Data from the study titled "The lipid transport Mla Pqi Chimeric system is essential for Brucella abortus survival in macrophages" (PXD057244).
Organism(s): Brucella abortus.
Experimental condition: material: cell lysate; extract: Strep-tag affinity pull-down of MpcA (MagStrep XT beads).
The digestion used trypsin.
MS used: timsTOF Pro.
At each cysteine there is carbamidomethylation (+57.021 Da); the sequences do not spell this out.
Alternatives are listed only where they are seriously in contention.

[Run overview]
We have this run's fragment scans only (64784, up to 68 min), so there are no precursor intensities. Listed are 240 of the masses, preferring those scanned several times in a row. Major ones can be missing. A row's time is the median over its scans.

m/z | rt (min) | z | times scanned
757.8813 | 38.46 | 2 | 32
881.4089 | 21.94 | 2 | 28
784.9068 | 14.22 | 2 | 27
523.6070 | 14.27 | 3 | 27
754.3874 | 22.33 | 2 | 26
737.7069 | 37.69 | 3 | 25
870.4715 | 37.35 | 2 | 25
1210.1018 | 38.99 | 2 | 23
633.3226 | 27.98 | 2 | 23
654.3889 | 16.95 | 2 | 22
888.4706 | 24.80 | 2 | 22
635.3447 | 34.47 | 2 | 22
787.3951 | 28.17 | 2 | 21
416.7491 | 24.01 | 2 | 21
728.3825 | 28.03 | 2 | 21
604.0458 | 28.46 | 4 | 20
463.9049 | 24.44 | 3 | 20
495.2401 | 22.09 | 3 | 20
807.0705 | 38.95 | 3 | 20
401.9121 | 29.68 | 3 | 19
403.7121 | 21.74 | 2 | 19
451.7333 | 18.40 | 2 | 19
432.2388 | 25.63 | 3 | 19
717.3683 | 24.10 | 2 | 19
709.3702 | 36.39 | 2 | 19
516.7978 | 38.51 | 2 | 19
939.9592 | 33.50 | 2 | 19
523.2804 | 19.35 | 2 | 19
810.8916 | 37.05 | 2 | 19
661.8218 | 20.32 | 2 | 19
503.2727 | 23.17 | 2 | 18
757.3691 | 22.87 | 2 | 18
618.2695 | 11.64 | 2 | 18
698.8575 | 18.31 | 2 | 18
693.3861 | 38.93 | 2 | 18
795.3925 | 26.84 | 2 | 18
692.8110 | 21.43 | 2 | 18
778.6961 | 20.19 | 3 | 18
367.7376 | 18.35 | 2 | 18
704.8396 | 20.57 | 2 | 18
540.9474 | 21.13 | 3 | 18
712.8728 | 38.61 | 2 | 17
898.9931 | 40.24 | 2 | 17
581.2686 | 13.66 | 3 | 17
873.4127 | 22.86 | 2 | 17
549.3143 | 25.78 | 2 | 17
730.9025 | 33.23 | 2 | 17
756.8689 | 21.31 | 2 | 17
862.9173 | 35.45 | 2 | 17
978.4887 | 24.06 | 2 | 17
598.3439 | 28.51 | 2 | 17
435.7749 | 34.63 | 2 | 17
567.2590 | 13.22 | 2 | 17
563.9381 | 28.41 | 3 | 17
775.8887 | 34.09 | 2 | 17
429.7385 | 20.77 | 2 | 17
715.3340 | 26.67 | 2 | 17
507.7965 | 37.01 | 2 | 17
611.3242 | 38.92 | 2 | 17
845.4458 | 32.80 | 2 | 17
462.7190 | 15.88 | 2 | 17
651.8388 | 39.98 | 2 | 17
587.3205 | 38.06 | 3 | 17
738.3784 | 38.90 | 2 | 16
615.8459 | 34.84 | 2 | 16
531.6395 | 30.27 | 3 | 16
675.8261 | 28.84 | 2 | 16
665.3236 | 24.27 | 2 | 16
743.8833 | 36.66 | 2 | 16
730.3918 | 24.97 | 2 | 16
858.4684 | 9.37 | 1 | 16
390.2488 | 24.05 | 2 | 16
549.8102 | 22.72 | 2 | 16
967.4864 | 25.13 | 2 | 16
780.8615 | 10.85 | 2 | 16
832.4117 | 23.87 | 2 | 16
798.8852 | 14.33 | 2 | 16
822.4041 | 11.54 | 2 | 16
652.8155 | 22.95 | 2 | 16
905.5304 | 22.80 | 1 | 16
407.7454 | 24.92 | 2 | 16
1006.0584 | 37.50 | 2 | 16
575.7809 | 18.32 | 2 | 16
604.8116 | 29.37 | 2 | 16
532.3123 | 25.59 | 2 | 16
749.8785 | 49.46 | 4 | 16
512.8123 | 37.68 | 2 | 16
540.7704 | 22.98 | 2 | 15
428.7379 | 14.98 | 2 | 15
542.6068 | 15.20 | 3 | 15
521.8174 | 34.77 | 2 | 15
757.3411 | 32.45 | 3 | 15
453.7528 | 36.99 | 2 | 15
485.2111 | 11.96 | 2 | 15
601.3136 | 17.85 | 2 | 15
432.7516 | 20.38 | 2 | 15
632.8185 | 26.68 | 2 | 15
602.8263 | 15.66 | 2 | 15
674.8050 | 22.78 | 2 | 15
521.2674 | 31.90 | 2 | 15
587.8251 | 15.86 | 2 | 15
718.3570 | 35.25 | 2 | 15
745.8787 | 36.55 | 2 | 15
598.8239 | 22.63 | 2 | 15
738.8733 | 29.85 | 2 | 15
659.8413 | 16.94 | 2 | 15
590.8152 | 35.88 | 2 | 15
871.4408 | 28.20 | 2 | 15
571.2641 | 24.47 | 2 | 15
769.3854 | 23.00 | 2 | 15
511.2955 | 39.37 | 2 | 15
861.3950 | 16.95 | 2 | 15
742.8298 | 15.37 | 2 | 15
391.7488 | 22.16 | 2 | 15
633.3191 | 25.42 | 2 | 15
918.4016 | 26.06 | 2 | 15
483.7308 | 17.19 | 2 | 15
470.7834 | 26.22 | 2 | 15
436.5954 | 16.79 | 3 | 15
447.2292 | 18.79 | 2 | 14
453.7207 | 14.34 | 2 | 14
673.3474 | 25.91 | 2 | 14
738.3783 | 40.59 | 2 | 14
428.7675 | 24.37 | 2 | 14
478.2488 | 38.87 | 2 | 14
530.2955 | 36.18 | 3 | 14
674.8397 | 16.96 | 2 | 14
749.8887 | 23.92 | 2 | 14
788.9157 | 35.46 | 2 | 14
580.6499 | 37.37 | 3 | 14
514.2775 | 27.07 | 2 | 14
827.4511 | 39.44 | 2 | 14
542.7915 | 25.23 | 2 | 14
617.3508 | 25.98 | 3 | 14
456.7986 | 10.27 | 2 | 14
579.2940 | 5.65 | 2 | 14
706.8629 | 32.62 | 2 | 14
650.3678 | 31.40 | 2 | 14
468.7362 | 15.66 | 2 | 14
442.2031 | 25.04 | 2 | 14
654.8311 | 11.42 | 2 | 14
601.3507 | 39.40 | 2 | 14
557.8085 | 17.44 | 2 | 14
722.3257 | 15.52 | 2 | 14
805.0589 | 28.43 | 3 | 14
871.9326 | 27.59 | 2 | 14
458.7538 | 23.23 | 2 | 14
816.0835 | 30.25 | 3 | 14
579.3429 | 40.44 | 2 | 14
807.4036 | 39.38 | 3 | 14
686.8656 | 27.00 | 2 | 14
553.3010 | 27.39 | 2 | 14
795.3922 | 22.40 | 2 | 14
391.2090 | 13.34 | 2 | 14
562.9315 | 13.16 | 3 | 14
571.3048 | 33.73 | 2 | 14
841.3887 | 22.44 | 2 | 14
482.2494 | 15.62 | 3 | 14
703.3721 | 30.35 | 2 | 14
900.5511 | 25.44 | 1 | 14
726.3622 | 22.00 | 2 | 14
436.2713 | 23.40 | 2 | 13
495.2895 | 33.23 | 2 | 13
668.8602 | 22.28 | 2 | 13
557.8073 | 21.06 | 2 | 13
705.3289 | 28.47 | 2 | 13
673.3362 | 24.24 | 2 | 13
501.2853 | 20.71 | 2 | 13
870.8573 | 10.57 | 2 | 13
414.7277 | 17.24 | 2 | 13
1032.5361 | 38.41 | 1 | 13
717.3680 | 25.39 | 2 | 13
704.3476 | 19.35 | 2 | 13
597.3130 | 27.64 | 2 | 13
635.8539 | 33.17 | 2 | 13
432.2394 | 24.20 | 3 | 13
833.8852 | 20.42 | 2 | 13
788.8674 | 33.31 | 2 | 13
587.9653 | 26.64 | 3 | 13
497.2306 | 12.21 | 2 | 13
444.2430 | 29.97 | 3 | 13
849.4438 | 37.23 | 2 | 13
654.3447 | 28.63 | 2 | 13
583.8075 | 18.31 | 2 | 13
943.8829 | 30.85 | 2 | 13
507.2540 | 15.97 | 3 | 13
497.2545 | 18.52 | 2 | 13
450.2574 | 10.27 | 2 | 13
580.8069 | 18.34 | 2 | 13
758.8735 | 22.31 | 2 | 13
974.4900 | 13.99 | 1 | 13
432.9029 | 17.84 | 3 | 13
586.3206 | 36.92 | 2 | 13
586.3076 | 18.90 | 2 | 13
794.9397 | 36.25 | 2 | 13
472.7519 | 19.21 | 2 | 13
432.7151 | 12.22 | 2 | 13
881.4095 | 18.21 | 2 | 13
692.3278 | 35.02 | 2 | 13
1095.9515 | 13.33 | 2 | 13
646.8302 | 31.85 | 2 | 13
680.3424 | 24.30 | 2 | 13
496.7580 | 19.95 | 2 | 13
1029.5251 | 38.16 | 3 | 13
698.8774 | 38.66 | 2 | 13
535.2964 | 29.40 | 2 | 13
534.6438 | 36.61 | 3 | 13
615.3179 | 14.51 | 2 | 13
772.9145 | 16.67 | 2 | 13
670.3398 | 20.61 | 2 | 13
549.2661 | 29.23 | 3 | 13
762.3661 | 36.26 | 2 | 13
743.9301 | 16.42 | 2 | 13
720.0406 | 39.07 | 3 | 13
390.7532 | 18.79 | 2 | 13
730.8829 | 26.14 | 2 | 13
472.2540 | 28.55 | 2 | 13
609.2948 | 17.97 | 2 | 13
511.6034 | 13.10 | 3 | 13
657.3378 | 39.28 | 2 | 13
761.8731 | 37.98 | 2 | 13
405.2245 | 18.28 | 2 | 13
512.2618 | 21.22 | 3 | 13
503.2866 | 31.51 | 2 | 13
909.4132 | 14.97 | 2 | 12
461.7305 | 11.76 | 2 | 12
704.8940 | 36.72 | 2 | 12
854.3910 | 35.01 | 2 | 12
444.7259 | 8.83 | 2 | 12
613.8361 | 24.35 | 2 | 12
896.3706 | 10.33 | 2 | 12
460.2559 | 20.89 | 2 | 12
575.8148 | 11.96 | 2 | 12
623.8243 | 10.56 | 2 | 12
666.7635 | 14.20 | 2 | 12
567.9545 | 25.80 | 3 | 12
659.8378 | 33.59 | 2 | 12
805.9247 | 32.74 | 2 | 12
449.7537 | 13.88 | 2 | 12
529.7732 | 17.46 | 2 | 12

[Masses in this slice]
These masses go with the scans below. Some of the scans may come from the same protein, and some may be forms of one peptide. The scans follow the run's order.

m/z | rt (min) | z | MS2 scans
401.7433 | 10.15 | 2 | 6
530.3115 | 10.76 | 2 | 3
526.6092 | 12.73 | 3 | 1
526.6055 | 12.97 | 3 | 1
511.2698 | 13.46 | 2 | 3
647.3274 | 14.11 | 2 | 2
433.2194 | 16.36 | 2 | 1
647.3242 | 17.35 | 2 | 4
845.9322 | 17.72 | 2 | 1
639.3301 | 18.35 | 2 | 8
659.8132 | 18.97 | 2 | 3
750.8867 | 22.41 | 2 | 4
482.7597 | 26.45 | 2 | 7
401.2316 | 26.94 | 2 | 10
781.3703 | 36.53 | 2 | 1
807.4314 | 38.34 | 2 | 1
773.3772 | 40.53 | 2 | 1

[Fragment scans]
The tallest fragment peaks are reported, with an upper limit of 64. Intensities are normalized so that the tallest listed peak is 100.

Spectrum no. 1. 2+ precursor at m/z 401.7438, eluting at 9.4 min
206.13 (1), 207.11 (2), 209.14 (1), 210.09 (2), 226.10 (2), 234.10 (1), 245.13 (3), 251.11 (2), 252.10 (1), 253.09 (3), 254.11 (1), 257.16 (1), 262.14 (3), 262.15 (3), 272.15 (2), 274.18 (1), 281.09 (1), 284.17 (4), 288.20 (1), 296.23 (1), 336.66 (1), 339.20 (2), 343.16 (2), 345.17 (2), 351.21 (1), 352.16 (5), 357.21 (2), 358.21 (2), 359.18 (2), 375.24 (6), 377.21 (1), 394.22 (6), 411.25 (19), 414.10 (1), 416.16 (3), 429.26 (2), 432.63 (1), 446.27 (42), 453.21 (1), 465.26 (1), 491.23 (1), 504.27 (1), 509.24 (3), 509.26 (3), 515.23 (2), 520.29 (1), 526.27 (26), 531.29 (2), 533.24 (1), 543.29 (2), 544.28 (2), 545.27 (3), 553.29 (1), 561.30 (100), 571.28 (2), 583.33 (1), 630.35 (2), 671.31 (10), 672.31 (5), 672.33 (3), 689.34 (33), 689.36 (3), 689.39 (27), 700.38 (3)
Peak annotations: [(262.15, "y2 +SR"), (375.24, "y3 +I"), (446.27, "y4 +A"), (561.30, "y5 +D"), (689.39, "y6 +K"), (357.21, "b3 +LKD"), (245.13, "y2-NH3"), (358.21, "y3-NH3"), (543.29, "y5-H2O"), (544.28, "y5-NH3"), (272.15, "y5-H2O++"), (339.20, "b3-H2O")]
Peptide call: LKDAISR [very strong]
From: Uncharacterized protein (BruAb2_0404, Q578V1)

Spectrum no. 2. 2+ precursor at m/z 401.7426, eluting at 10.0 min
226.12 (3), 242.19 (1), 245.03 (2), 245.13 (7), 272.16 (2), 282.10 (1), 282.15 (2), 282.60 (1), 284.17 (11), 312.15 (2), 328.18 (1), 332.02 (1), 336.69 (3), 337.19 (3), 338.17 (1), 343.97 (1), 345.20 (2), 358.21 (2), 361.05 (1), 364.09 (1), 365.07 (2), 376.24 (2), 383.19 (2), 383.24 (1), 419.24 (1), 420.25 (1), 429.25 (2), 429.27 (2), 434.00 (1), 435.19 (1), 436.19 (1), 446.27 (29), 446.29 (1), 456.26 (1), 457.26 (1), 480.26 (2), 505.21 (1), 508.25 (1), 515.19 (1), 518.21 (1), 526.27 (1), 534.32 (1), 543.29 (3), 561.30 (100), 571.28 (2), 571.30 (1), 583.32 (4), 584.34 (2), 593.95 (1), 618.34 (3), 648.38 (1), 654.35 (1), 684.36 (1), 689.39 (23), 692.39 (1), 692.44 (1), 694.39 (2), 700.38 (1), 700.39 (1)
The same precursor as scan 1. Shared peaks include that scan's y4, y5 and y6.
Peak annotations: [(446.27, "y4"), (561.30, "y5 +D"), (689.39, "y6 +K"), (345.20, "y6++"), (242.19, "b2 +LK"), (245.13, "y2-NH3"), (358.21, "y3-NH3"), (429.25, "y4-NH3"), (543.29, "y5-H2O"), (336.69, "y6-NH3++"), (272.16, "internal AIS")]
Peptide call: LKDAISR [strong]
From: Uncharacterized protein (BruAb2_0404, Q578V1)

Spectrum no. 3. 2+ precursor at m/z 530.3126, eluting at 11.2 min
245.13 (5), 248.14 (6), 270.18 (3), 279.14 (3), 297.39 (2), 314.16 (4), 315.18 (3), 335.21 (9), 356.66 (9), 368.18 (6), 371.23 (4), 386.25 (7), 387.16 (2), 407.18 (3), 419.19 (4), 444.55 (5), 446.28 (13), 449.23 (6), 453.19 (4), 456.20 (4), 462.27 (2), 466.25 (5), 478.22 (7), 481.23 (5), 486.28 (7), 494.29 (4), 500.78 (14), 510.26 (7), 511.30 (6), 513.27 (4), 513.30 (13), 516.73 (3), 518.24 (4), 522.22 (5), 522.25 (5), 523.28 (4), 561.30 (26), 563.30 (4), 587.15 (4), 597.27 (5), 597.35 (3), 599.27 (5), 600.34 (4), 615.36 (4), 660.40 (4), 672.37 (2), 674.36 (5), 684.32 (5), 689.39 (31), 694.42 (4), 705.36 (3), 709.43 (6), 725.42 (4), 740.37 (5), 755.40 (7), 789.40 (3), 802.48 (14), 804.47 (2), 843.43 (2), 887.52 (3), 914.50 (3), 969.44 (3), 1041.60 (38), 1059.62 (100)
Against scan 1, the neutral mass is about 257.14 Da heavier. Shared peaks include scan 1's y4, y5 and y6.
Peak annotations: [(446.28, "y4"), (561.30, "y5 +D"), (689.39, "y6 +K"), (802.48, "y7 +L"), (371.23, "b3 +EKL"), (245.13, "y2-NH3"), (672.37, "y6-NH3"), (1059.62, "precursor")]
Peptide call: EKLKDAISR [very strong]
From: Uncharacterized protein (BruAb2_0404, Q578V1)

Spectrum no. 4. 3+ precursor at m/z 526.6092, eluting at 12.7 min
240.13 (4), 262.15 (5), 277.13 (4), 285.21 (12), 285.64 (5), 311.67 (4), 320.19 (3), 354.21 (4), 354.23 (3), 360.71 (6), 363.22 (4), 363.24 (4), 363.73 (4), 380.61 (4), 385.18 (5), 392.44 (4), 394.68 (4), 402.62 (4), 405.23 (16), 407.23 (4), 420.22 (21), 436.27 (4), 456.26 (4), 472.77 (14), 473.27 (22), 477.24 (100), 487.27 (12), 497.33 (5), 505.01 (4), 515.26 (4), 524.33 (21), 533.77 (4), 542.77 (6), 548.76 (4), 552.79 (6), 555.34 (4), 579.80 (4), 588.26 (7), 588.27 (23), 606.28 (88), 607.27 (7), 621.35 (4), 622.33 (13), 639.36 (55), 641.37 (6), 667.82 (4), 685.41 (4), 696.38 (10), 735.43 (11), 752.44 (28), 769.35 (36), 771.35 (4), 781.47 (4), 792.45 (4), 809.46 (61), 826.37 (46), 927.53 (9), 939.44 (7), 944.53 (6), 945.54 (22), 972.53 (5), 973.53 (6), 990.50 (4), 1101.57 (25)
Peak annotations: [(262.15, "y2 +SR"), (420.22, "y4 +GT"), (477.24, "y5 +G"), (606.28, "y6 +E"), (769.35, "y7 +Y"), (385.18, "y7++"), (826.37, "y8 +G"), (939.44, "y9 +L"), (285.21, "b2 +KR"), (524.33, "b5 +PAA"), (639.36, "b6 +D"), (320.19, "b6++"), (752.44, "b7 +L"), (809.46, "b8 +G"), (405.23, "b8++"), (972.53, "b9 +Y"), (1101.57, "b10 +E"), (579.80, "b11++ +G"), (588.27, "y6-H2O"), (436.27, "b4-NH3"), (621.35, "b6-H2O"), (622.33, "b6-NH3"), (311.67, "b6-NH3++"), (735.43, "b7-NH3"), (542.77, "b10-NH3++"), (781.47, "a8"), (944.53, "a9"), (240.13, "internal PAA"), (973.53, "b9 13C")]
Peptide call: KRPAADLGYEGGTSR [very strong]
From: Uncharacterized protein (BruAb2_0404, Q578V1)

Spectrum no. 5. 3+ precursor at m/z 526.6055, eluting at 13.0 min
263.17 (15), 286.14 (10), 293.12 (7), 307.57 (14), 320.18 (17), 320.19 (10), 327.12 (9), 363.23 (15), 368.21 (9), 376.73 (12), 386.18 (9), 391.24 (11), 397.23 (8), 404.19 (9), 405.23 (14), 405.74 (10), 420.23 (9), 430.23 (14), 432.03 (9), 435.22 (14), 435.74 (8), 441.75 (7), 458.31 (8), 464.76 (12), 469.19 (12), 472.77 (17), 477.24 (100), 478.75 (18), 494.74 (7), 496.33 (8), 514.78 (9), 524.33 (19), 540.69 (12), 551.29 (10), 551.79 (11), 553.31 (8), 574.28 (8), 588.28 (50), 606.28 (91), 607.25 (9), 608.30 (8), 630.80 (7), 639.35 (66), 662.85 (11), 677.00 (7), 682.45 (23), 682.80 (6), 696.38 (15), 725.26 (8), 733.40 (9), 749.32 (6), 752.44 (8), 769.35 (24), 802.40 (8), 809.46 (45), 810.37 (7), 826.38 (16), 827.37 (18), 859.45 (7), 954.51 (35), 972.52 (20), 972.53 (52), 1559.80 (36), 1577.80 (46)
The same precursor as scan 4 and at about the same time. The peaks in common include scan 4's b8, b8++, b9, y4, y5, y6, y7 and y8.
Peak annotations: [(420.23, "y4"), (477.24, "y5 +G"), (606.28, "y6 +E"), (769.35, "y7 +Y"), (826.38, "y8 +G"), (524.33, "b5"), (639.35, "b6 +D"), (320.19, "b6++"), (752.44, "b7 +L"), (376.73, "b7++"), (809.46, "b8 +G"), (405.23, "b8++"), (972.52, "b9 +Y"), (551.29, "b10++ +E"), (608.30, "b12++ +GG"), (588.28, "y6-H2O"), (368.21, "b7-NH3++"), (954.51, "b9-H2O"), (496.33, "a5"), (1577.80, "precursor"), (286.14, "internal DLG"), (293.12, "internal YE")]
Peptide call: KRPAADLGYEGGTSR [very strong]
From: Uncharacterized protein (BruAb2_0404, Q578V1)

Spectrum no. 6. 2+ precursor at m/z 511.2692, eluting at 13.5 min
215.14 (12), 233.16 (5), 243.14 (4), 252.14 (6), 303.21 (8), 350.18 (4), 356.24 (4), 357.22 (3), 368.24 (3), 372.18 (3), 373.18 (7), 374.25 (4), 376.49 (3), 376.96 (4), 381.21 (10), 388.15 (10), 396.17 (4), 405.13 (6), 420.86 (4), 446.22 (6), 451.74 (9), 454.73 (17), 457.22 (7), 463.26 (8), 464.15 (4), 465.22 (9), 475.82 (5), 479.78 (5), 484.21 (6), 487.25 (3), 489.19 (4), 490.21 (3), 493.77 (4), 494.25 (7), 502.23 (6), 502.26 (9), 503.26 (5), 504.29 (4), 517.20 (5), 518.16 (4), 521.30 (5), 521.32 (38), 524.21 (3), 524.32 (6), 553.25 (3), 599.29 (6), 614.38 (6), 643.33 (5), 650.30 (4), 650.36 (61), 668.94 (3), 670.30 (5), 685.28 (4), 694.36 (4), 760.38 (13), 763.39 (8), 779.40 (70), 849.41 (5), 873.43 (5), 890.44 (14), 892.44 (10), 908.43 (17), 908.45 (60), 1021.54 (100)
Peak annotations: [(303.21, "y2 +KR"), (374.25, "y3 +A"), (521.32, "y4 +F"), (650.36, "y5 +E"), (779.40, "y6 +E"), (908.45, "y7 +E"), (454.73, "y7++"), (243.14, "b2 +IE"), (372.18, "b3 +E"), (356.24, "y3-H2O"), (357.22, "y3-NH3"), (504.29, "y4-NH3"), (381.21, "y6-H2O++"), (890.44, "y7-H2O"), (446.22, "y7-NH3++"), (215.14, "a2"), (502.26, "precursor-H2O++"), (1021.54, "precursor")]
Peptide call: IEEEFAKR [very strong]
From: Uncharacterized protein (BruAb2_0404, Q578V1)

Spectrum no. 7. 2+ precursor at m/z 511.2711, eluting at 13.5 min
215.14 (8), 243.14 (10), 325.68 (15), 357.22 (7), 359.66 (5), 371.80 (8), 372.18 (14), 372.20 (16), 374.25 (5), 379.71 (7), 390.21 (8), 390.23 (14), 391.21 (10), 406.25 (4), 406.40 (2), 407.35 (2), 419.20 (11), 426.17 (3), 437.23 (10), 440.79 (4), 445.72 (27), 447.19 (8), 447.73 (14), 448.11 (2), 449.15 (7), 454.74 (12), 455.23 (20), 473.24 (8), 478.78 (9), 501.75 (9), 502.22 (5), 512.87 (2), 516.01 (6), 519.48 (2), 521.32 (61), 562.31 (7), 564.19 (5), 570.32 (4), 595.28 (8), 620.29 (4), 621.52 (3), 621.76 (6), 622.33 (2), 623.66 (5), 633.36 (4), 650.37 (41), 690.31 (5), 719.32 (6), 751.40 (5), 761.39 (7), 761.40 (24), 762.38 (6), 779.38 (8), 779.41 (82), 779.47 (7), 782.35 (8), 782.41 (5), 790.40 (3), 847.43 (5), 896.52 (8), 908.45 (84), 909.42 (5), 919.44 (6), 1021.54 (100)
The same precursor as scan 6 and at about the same time. The peaks in common include that scan's b2, b3, y3, y4, y5, y6, y7 and y7++.
Peak annotations: [(374.25, "y3 +AKR"), (521.32, "y4 +F"), (650.37, "y5 +E"), (325.68, "y5++"), (779.41, "y6 +E"), (390.21, "y6++"), (908.45, "y7 +E"), (454.74, "y7++"), (243.14, "b2 +IE"), (372.18, "b3 +E"), (719.32, "b6 +EFA"), (847.43, "b7 +K"), (357.22, "y3-NH3"), (761.40, "y6-H2O"), (762.38, "y6-NH3"), (445.72, "y7-H2O++"), (215.14, "a2"), (1021.54, "precursor")]
Peptide call: IEEEFAKR [very strong]
From: Uncharacterized protein (BruAb2_0404, Q578V1)

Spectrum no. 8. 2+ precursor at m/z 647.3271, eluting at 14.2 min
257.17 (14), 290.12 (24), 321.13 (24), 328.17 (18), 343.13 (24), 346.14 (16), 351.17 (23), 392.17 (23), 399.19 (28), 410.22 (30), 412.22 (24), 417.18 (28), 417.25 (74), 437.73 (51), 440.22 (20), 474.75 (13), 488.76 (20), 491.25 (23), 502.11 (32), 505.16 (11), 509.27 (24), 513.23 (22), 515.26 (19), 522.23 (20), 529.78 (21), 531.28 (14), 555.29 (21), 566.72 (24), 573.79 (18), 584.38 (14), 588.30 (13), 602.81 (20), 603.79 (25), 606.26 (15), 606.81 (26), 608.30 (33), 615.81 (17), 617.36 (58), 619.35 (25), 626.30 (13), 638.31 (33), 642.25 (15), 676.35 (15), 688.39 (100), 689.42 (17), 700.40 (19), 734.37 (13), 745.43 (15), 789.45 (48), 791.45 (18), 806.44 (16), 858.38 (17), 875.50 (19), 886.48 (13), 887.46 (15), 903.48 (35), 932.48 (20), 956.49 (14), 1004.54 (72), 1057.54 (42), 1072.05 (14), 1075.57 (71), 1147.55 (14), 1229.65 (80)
Peak annotations: [(417.25, "y4"), (617.36, "y6 +LS"), (688.39, "y7 +A"), (789.45, "y8 +T"), (903.48, "y9 +N"), (1004.54, "y10 +T"), (1075.57, "y11 +A"), (290.12, "b3 +AM(ox)A"), (606.26, "b6 +TNT"), (1147.55, "b12"), (886.48, "y9-NH3"), (1057.54, "y11-H2O"), (529.78, "y11-NH3++"), (602.81, "y12-H2O++"), (638.31, "precursor-H2O++")]
Peptide call: AM(ox)ATNTALSAAQK [very strong]
From: Uncharacterized protein (BruAb2_0404, Q578V1)

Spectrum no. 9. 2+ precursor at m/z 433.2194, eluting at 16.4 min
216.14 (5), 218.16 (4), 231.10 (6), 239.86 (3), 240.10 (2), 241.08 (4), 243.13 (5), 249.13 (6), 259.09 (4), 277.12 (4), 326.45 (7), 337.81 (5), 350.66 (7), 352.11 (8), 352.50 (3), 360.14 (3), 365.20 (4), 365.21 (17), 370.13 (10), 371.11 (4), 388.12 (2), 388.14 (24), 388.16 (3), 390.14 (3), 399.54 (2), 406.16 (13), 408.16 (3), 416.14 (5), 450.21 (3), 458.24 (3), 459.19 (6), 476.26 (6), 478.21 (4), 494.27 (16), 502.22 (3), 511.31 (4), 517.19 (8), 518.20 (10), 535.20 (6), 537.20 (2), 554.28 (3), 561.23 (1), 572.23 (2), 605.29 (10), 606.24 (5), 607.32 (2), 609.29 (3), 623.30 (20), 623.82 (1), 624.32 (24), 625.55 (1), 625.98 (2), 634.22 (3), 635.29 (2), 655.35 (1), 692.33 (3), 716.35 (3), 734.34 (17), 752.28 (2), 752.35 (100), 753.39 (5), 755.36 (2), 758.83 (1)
Against scan 6, this peptide measures about 156.10 Da lighter. Recurring here: that scan's b2. Shifted by that mass: scan 6's y4 to 365.21 (y3 here), y5 to 494.27 (y4 here), y6 to 623.30 (y5 here), y7 to 752.35 (y6 here).
Peak annotations: [(365.21, "y3 +FAK"), (494.27, "y4 +E"), (623.30, "y5 +E"), (752.35, "y6 +E"), (243.13, "b2 +IE"), (476.26, "y4-H2O"), (605.29, "y5-H2O"), (734.34, "y6-H2O"), (277.12, "internal EF"), (370.13, "internal EEE-H2O"), (388.14, "internal EEE"), (406.16, "internal EEF"), (535.20, "internal EEEF")]
Peptide call: IEEEFAK [strong]
From: Uncharacterized protein (BruAb2_0404, Q578V1)

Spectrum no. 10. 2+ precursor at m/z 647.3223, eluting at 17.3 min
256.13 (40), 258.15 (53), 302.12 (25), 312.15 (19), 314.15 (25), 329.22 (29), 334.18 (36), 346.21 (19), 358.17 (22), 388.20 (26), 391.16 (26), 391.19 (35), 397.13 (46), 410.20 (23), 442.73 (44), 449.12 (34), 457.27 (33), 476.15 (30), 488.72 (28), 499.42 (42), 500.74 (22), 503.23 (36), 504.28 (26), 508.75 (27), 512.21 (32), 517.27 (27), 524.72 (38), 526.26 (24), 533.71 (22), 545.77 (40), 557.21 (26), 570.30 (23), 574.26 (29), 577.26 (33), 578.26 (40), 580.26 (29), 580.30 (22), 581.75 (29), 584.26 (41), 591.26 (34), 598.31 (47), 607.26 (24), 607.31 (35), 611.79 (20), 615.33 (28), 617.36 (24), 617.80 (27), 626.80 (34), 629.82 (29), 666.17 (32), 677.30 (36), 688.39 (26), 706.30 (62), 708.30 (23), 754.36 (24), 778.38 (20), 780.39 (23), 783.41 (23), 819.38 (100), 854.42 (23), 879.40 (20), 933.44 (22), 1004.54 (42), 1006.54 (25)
Same precursor as scan 8, but 3 min later. Recurring here: scan 8's y6, y7 and y10.
Peak annotations: [(346.21, "y3 +AQK"), (504.28, "y5 +SA"), (617.36, "y6 +L"), (688.39, "y7 +A"), (1004.54, "y10 +TNT"), (391.16, "b4"), (677.30, "b7 +NTA"), (258.15, "y2-NH3"), (615.33, "precursor-CH4SO++")]
Peptide call: AM(ox)ATNTALSAAQK [strong]
From: Uncharacterized protein (BruAb2_0404, Q578V1)

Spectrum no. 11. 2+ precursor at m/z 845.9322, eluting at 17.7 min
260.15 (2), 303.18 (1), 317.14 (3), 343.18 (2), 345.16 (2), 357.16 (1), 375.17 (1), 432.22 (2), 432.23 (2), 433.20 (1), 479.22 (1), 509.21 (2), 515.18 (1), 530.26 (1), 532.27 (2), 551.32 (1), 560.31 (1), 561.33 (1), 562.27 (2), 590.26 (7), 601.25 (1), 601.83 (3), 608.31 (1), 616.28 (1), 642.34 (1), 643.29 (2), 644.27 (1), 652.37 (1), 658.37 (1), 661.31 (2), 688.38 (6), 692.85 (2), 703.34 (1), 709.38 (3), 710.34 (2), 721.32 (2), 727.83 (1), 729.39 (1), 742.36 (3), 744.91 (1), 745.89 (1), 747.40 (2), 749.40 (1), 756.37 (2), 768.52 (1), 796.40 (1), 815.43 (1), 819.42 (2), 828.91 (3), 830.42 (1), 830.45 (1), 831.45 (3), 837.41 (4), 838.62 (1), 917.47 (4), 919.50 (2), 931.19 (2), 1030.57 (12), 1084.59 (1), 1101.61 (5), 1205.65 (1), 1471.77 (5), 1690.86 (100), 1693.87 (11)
Peak annotations: [(303.18, "y2 +QR"), (432.22, "y3 +E"), (560.31, "y4 +K"), (688.38, "y5 +Q"), (830.45, "y7 +AA"), (917.47, "y8 +S"), (1030.57, "y9 +L"), (1101.61, "y10 +A"), (601.83, "y11++ +T"), (709.38, "y13++ +TN"), (375.17, "b4"), (590.26, "b6 +NT"), (661.31, "b7 +A"), (1084.59, "y10-NH3"), (1471.77, "y14-NH3"), (357.16, "b4-H2O"), (643.29, "b7-H2O"), (644.27, "b7-NH3"), (756.37, "b8-H2O"), (562.27, "a6"), (837.41, "precursor-NH3++"), (1690.86, "precursor")]
Peptide call: AMATNTALSAAQKEQR [very strong]
From: Uncharacterized protein (BruAb2_0404, Q578V1)

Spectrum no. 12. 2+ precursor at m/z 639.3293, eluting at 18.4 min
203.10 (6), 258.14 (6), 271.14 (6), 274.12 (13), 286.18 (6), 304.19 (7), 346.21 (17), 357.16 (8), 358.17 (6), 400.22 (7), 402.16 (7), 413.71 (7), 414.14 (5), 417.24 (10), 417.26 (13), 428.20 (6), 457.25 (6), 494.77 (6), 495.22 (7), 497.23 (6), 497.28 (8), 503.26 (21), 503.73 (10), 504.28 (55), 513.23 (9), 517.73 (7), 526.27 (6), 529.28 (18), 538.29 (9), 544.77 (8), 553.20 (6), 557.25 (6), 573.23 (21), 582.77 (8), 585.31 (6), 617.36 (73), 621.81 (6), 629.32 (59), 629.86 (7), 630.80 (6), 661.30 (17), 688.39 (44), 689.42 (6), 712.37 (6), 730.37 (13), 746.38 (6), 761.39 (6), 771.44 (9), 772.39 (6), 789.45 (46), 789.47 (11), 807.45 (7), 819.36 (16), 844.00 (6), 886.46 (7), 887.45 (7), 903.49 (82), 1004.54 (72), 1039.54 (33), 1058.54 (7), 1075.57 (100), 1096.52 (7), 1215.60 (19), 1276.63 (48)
Relative to scan 10, this peptide measures about 15.99 Da lighter. Shared peaks include scan 10's y3, y5, y6, y7 and y10. Shifted by that mass: scan 10's b7 to 661.30.
Peak annotations: [(346.21, "y3 +AQK"), (417.24, "y4 +A"), (504.28, "y5 +S"), (617.36, "y6 +L"), (688.39, "y7 +A"), (789.45, "y8 +T"), (903.49, "y9 +N"), (1004.54, "y10 +T"), (1075.57, "y11 +A"), (538.29, "y11++"), (274.12, "b3 +AMA"), (661.30, "b7"), (258.14, "y2-NH3"), (400.22, "y4-NH3"), (771.44, "y8-H2O"), (886.46, "y9-NH3"), (1058.54, "y11-NH3"), (529.28, "y11-H2O++"), (357.16, "b4-H2O"), (573.23, "b6-NH3"), (358.17, "internal SAAQ")]
Peptide call: AMATNTALSAAQK [very strong]
From: Uncharacterized protein (BruAb2_0404, Q578V1)

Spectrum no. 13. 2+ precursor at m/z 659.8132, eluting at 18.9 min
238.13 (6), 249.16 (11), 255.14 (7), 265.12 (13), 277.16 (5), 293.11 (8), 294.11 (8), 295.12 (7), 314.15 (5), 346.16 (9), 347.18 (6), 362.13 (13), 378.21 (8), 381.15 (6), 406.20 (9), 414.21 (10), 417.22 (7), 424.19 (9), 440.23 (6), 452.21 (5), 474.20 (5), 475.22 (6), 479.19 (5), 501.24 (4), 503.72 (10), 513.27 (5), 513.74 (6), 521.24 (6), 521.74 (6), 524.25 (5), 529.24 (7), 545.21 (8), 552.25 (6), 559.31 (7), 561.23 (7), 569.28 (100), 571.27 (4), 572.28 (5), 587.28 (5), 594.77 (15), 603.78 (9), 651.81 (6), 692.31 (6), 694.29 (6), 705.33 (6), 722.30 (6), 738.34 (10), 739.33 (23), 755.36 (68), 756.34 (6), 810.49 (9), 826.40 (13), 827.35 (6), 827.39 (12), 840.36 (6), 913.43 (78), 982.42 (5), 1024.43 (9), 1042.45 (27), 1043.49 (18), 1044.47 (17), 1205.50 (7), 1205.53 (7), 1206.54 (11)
Peak annotations: [(569.28, "y5"), (755.36, "y6 +W"), (826.40, "y7 +A"), (913.43, "y8 +S"), (1042.45, "y9 +E"), (521.74, "y9++"), (1205.53, "y10 +Y"), (406.20, "b3 +IYE"), (424.19, "y3-NH3"), (552.25, "y5-NH3"), (738.34, "y6-NH3"), (475.22, "b4-H2O"), (249.16, "a2"), (378.21, "a3"), (452.21, "internal WGAH"), (474.20, "internal ESAW")]
Peptide call: IYESAWGAHER [very strong]
From: Uncharacterized protein (BruAb2_0404, Q578V1)

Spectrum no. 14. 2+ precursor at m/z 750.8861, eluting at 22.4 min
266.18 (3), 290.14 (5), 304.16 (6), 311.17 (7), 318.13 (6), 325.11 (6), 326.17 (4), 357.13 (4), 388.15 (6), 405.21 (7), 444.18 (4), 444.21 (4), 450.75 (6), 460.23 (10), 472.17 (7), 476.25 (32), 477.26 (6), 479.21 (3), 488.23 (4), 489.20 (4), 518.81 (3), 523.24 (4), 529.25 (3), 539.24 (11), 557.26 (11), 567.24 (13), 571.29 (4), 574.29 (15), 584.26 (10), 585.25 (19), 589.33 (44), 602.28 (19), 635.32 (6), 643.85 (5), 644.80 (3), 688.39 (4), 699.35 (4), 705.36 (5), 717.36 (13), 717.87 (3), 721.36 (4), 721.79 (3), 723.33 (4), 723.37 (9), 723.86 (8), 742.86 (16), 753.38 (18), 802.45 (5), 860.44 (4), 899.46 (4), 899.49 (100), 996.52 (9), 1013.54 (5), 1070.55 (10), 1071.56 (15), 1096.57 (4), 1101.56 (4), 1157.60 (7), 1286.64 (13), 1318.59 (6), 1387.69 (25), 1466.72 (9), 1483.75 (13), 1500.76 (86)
Peak annotations: [(304.16, "y2 +ER"), (405.21, "y3 +T"), (476.25, "y4 +A"), (589.33, "y5 +L"), (688.39, "y6 +V"), (802.45, "y7 +N"), (899.49, "y8 +P"), (1013.54, "y9 +N"), (1070.55, "y10 +G"), (1157.60, "y11 +S"), (1286.64, "y12 +E"), (1387.69, "y13 +T"), (488.23, "b5"), (602.28, "b6 +N"), (1096.57, "b11"), (996.52, "y9-NH3"), (635.32, "y12-NH3++"), (326.17, "b3-H2O"), (584.26, "b6-H2O"), (585.25, "b6-NH3"), (574.29, "a6"), (1500.76, "precursor"), (311.17, "internal PNV"), (318.13, "internal TES"), (388.15, "internal ESGN")]
Peptide call: ITESGNPNVLATER [very strong]
From: 2-dehydro-3-deoxyphosphooctonate aldolase (kdsA, Q57D06)

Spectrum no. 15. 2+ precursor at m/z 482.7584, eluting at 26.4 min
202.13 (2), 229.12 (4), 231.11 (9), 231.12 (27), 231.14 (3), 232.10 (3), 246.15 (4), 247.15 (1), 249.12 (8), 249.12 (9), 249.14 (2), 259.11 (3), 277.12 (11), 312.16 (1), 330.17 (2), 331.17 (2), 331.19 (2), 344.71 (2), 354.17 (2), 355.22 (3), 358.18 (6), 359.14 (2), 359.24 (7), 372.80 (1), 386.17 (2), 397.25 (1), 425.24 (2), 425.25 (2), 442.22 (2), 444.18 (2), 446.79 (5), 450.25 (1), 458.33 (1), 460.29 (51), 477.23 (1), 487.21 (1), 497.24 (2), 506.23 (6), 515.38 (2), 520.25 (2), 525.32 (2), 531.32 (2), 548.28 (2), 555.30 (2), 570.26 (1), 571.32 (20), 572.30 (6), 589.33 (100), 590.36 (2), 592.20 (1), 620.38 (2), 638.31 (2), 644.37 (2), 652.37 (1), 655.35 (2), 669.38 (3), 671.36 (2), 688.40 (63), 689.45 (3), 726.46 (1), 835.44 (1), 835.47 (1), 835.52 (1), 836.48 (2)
Peak annotations: [(246.15, "y2 +AR"), (359.24, "y3 +L"), (460.29, "y4 +T"), (589.33, "y5 +E"), (688.40, "y6 +V"), (344.71, "y6++"), (835.47, "y7 +F"), (277.12, "b2 +EF"), (571.32, "y5-H2O"), (572.30, "y5-NH3"), (671.36, "y6-NH3"), (259.11, "b2-H2O"), (358.18, "b3-H2O"), (487.21, "b4-H2O"), (249.12, "a2"), (247.15, "internal FV"), (330.17, "internal VET"), (477.23, "internal FVET")]
Peptide call: EFVETLAR [very strong]
From: 2-dehydro-3-deoxyphosphooctonate aldolase (kdsA, Q57D06)

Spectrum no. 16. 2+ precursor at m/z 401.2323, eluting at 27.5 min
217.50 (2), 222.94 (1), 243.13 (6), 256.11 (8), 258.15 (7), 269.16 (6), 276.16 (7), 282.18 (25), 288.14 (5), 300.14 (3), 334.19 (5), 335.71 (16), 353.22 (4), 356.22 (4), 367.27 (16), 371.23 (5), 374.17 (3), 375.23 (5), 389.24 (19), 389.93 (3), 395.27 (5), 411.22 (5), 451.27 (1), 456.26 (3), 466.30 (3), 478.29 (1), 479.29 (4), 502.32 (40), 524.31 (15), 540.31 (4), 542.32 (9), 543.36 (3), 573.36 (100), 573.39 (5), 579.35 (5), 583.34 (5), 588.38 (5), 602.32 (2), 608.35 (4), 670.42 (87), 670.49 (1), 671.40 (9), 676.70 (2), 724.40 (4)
Peak annotations: [(276.16, "y2 +EK"), (389.24, "y3 +L"), (502.32, "y4 +L"), (573.36, "y5 +A"), (670.42, "y6 +P"), (335.71, "y6++"), (300.14, "b3 +MPA"), (258.15, "y2-H2O"), (371.23, "y3-H2O"), (243.13, "internal LE"), (282.18, "internal PAL"), (356.22, "internal LLE"), (395.27, "internal PALL"), (524.31, "internal PALLE")]
Peptide call: MPALLEK [very strong]
From: 2-dehydro-3-deoxyphosphooctonate aldolase (kdsA, Q57D06)

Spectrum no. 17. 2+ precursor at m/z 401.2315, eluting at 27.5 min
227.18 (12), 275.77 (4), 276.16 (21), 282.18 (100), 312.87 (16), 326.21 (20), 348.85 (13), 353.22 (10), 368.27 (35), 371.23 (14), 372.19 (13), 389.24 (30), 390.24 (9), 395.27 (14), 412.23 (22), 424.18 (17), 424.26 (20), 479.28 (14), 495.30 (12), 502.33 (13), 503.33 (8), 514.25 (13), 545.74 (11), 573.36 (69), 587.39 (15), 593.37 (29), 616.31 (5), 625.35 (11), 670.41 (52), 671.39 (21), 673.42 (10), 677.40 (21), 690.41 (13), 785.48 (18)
Same precursor as scan 16 and at about the same time. The peaks in common include that scan's y3, y4, y5 and y6.
Peak annotations: [(389.24, "y3 +LEK"), (502.33, "y4 +L"), (573.36, "y5 +A"), (670.41, "y6 +P"), (371.23, "y3-H2O"), (282.18, "internal PAL")]
Peptide call: MPALLEK [very strong]
From: 2-dehydro-3-deoxyphosphooctonate aldolase (kdsA, Q57D06)

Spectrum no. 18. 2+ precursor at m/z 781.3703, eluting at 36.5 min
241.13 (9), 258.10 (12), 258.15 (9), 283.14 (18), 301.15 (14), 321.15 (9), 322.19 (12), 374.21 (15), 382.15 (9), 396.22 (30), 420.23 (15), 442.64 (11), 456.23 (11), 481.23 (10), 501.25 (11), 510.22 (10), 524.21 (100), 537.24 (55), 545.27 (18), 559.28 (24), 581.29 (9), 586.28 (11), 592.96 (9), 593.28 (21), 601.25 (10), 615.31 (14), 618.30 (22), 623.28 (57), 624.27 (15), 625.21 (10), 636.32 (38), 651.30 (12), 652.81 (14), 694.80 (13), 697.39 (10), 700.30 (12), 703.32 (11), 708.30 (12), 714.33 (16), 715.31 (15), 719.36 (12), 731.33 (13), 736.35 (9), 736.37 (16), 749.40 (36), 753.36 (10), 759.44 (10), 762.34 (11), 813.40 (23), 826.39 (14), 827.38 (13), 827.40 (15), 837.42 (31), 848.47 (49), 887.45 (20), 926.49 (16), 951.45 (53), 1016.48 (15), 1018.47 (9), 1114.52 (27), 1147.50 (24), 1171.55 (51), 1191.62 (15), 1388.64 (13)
Peak annotations: [(524.21, "y4"), (623.28, "y5 +V"), (736.37, "y6 +L"), (837.42, "y7 +T"), (951.45, "y8 +N"), (1114.52, "y9 +Y"), (1171.55, "y10 +G"), (586.28, "y10++"), (703.32, "y12++ +SF"), (826.39, "b8"), (559.28, "y5-CH4SO"), (651.30, "y11-NH3++"), (1388.64, "y12-NH3"), (694.80, "y12-NH3++"), (593.28, "b6-H2O"), (708.30, "b7-NH3")]
Peptide call: GVSFGYNTLVSDM(ox)R [very strong]
From: 2-dehydro-3-deoxyphosphooctonate aldolase (kdsA, Q57D06)
Probably co-isolated: AGEIDEVVLVGGM(ox)TR (2+, m/z 781.40): y5 537.24, b7 714.33, y7 749.40, b8 813.40, y8 848.47, b9 926.49

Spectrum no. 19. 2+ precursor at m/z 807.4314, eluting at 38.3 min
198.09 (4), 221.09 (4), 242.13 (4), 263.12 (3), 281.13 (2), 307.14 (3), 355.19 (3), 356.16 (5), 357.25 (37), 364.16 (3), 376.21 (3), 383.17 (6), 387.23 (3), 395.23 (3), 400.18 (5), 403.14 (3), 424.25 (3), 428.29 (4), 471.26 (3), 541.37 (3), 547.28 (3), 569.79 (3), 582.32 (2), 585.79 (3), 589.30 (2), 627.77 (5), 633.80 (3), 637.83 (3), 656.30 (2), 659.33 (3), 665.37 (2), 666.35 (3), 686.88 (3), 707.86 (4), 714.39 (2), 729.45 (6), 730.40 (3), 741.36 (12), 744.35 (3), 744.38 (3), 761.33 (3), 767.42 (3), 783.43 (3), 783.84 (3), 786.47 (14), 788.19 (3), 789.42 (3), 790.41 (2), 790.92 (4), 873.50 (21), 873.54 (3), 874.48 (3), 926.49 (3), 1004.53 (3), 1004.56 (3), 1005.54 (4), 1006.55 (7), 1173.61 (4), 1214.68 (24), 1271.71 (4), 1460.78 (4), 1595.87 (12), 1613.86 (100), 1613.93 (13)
Peak annotations: [(357.25, "y3 +PLK"), (428.29, "y4 +A"), (541.37, "y5 +L"), (729.45, "y7 +TS"), (786.47, "y8 +G"), (873.50, "y9 +S"), (1004.53, "y10 +M"), (1214.68, "y12 +PL"), (1271.71, "y13 +G"), (686.88, "y14++ +T"), (730.40, "y15++ +S"), (400.18, "b5"), (741.36, "b8 +PLM"), (1613.86, "precursor"), (1005.54, "y10 13C")]
Peptide call: GPSTGPLMSGTSLAPLK [very strong]
From: Uncharacterized protein (BruAb2_0404, Q578V1)

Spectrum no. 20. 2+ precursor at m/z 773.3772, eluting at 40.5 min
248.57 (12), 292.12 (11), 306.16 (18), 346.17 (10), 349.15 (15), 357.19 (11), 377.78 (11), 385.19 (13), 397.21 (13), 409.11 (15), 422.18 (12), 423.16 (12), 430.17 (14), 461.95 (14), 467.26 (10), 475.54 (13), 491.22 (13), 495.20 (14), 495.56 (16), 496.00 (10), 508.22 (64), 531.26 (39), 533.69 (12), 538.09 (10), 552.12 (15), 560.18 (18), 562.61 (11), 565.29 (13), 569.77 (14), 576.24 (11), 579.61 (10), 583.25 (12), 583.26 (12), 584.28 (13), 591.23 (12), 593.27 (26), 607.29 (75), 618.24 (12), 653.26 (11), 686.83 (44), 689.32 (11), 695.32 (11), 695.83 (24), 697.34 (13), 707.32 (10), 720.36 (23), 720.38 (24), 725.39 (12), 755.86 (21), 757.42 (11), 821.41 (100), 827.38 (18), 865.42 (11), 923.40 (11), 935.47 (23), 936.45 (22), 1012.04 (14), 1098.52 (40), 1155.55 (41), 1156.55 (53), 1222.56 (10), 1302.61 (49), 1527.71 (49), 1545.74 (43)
Relative to scan 18, this peptide measures about 15.99 Da lighter. Moved by the same mass: that scan's y4 to 508.22, y5 to 607.29, y6 to 720.38, y7 to 821.41, y8 to 935.47.
Peak annotations: [(306.16, "y2 +MR"), (508.22, "y4 +SD"), (607.29, "y5 +V"), (720.38, "y6 +L"), (821.41, "y7 +T"), (935.47, "y8 +N"), (1098.52, "y9 +Y"), (1155.55, "y10 +G"), (1302.61, "y11 +F"), (695.32, "y12++ +S"), (569.77, "y10-NH3++"), (593.27, "b6-H2O"), (707.32, "b7-H2O"), (1222.56, "b12-H2O"), (1545.74, "precursor"), (1156.55, "y10 13C")]
Peptide call: GVSFGYNTLVSDMR [very strong]
From: 2-dehydro-3-deoxyphosphooctonate aldolase (kdsA, Q57D06)

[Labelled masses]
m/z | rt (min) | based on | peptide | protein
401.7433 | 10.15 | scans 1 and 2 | LKDAISR | Uncharacterized protein (Q578V1)
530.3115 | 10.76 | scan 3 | EKLKDAISR | Uncharacterized protein (Q578V1)
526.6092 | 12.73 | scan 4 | KRPAADLGYEGGTSR | Uncharacterized protein (Q578V1)
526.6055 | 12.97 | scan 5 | KRPAADLGYEGGTSR | Uncharacterized protein (Q578V1)
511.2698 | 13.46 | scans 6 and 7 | IEEEFAKR | Uncharacterized protein (Q578V1)
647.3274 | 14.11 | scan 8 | AM(ox)ATNTALSAAQK | Uncharacterized protein (Q578V1)
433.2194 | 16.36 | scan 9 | IEEEFAK | Uncharacterized protein (Q578V1)
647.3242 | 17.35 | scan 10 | AM(ox)ATNTALSAAQK | Uncharacterized protein (Q578V1)
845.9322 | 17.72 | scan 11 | AMATNTALSAAQKEQR | Uncharacterized protein (Q578V1)
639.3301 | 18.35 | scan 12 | AMATNTALSAAQK | Uncharacterized protein (Q578V1)
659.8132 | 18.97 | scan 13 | IYESAWGAHER | Uncharacterized protein (Q578V1)
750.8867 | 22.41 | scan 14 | ITESGNPNVLATER | kdsA
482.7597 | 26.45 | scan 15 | EFVETLAR | kdsA
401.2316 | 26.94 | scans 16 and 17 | MPALLEK | kdsA
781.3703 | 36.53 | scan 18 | GVSFGYNTLVSDM(ox)R | kdsA
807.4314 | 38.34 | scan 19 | GPSTGPLMSGTSLAPLK | Uncharacterized protein (Q578V1)
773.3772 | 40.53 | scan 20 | GVSFGYNTLVSDMR | kdsA

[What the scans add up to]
- Scans 1, 2, 3, 4, 5, 6, 7, 8, 9, 10, 11, 12, 13 and 19: 9 peptides of Uncharacterized protein (BruAb2_0404, Q578V1). These scans cover residues 26-52, 54-70, 115-129 and 170-186 of its 340 residues.
- Scans 14, 15, 16, 17, 18 and 20: 4 peptides of 2-dehydro-3-deoxyphosphooctonate aldolase (kdsA, Q57D06). These scans cover residues 157-184, 219-226 and 260-266 of its 277 residues.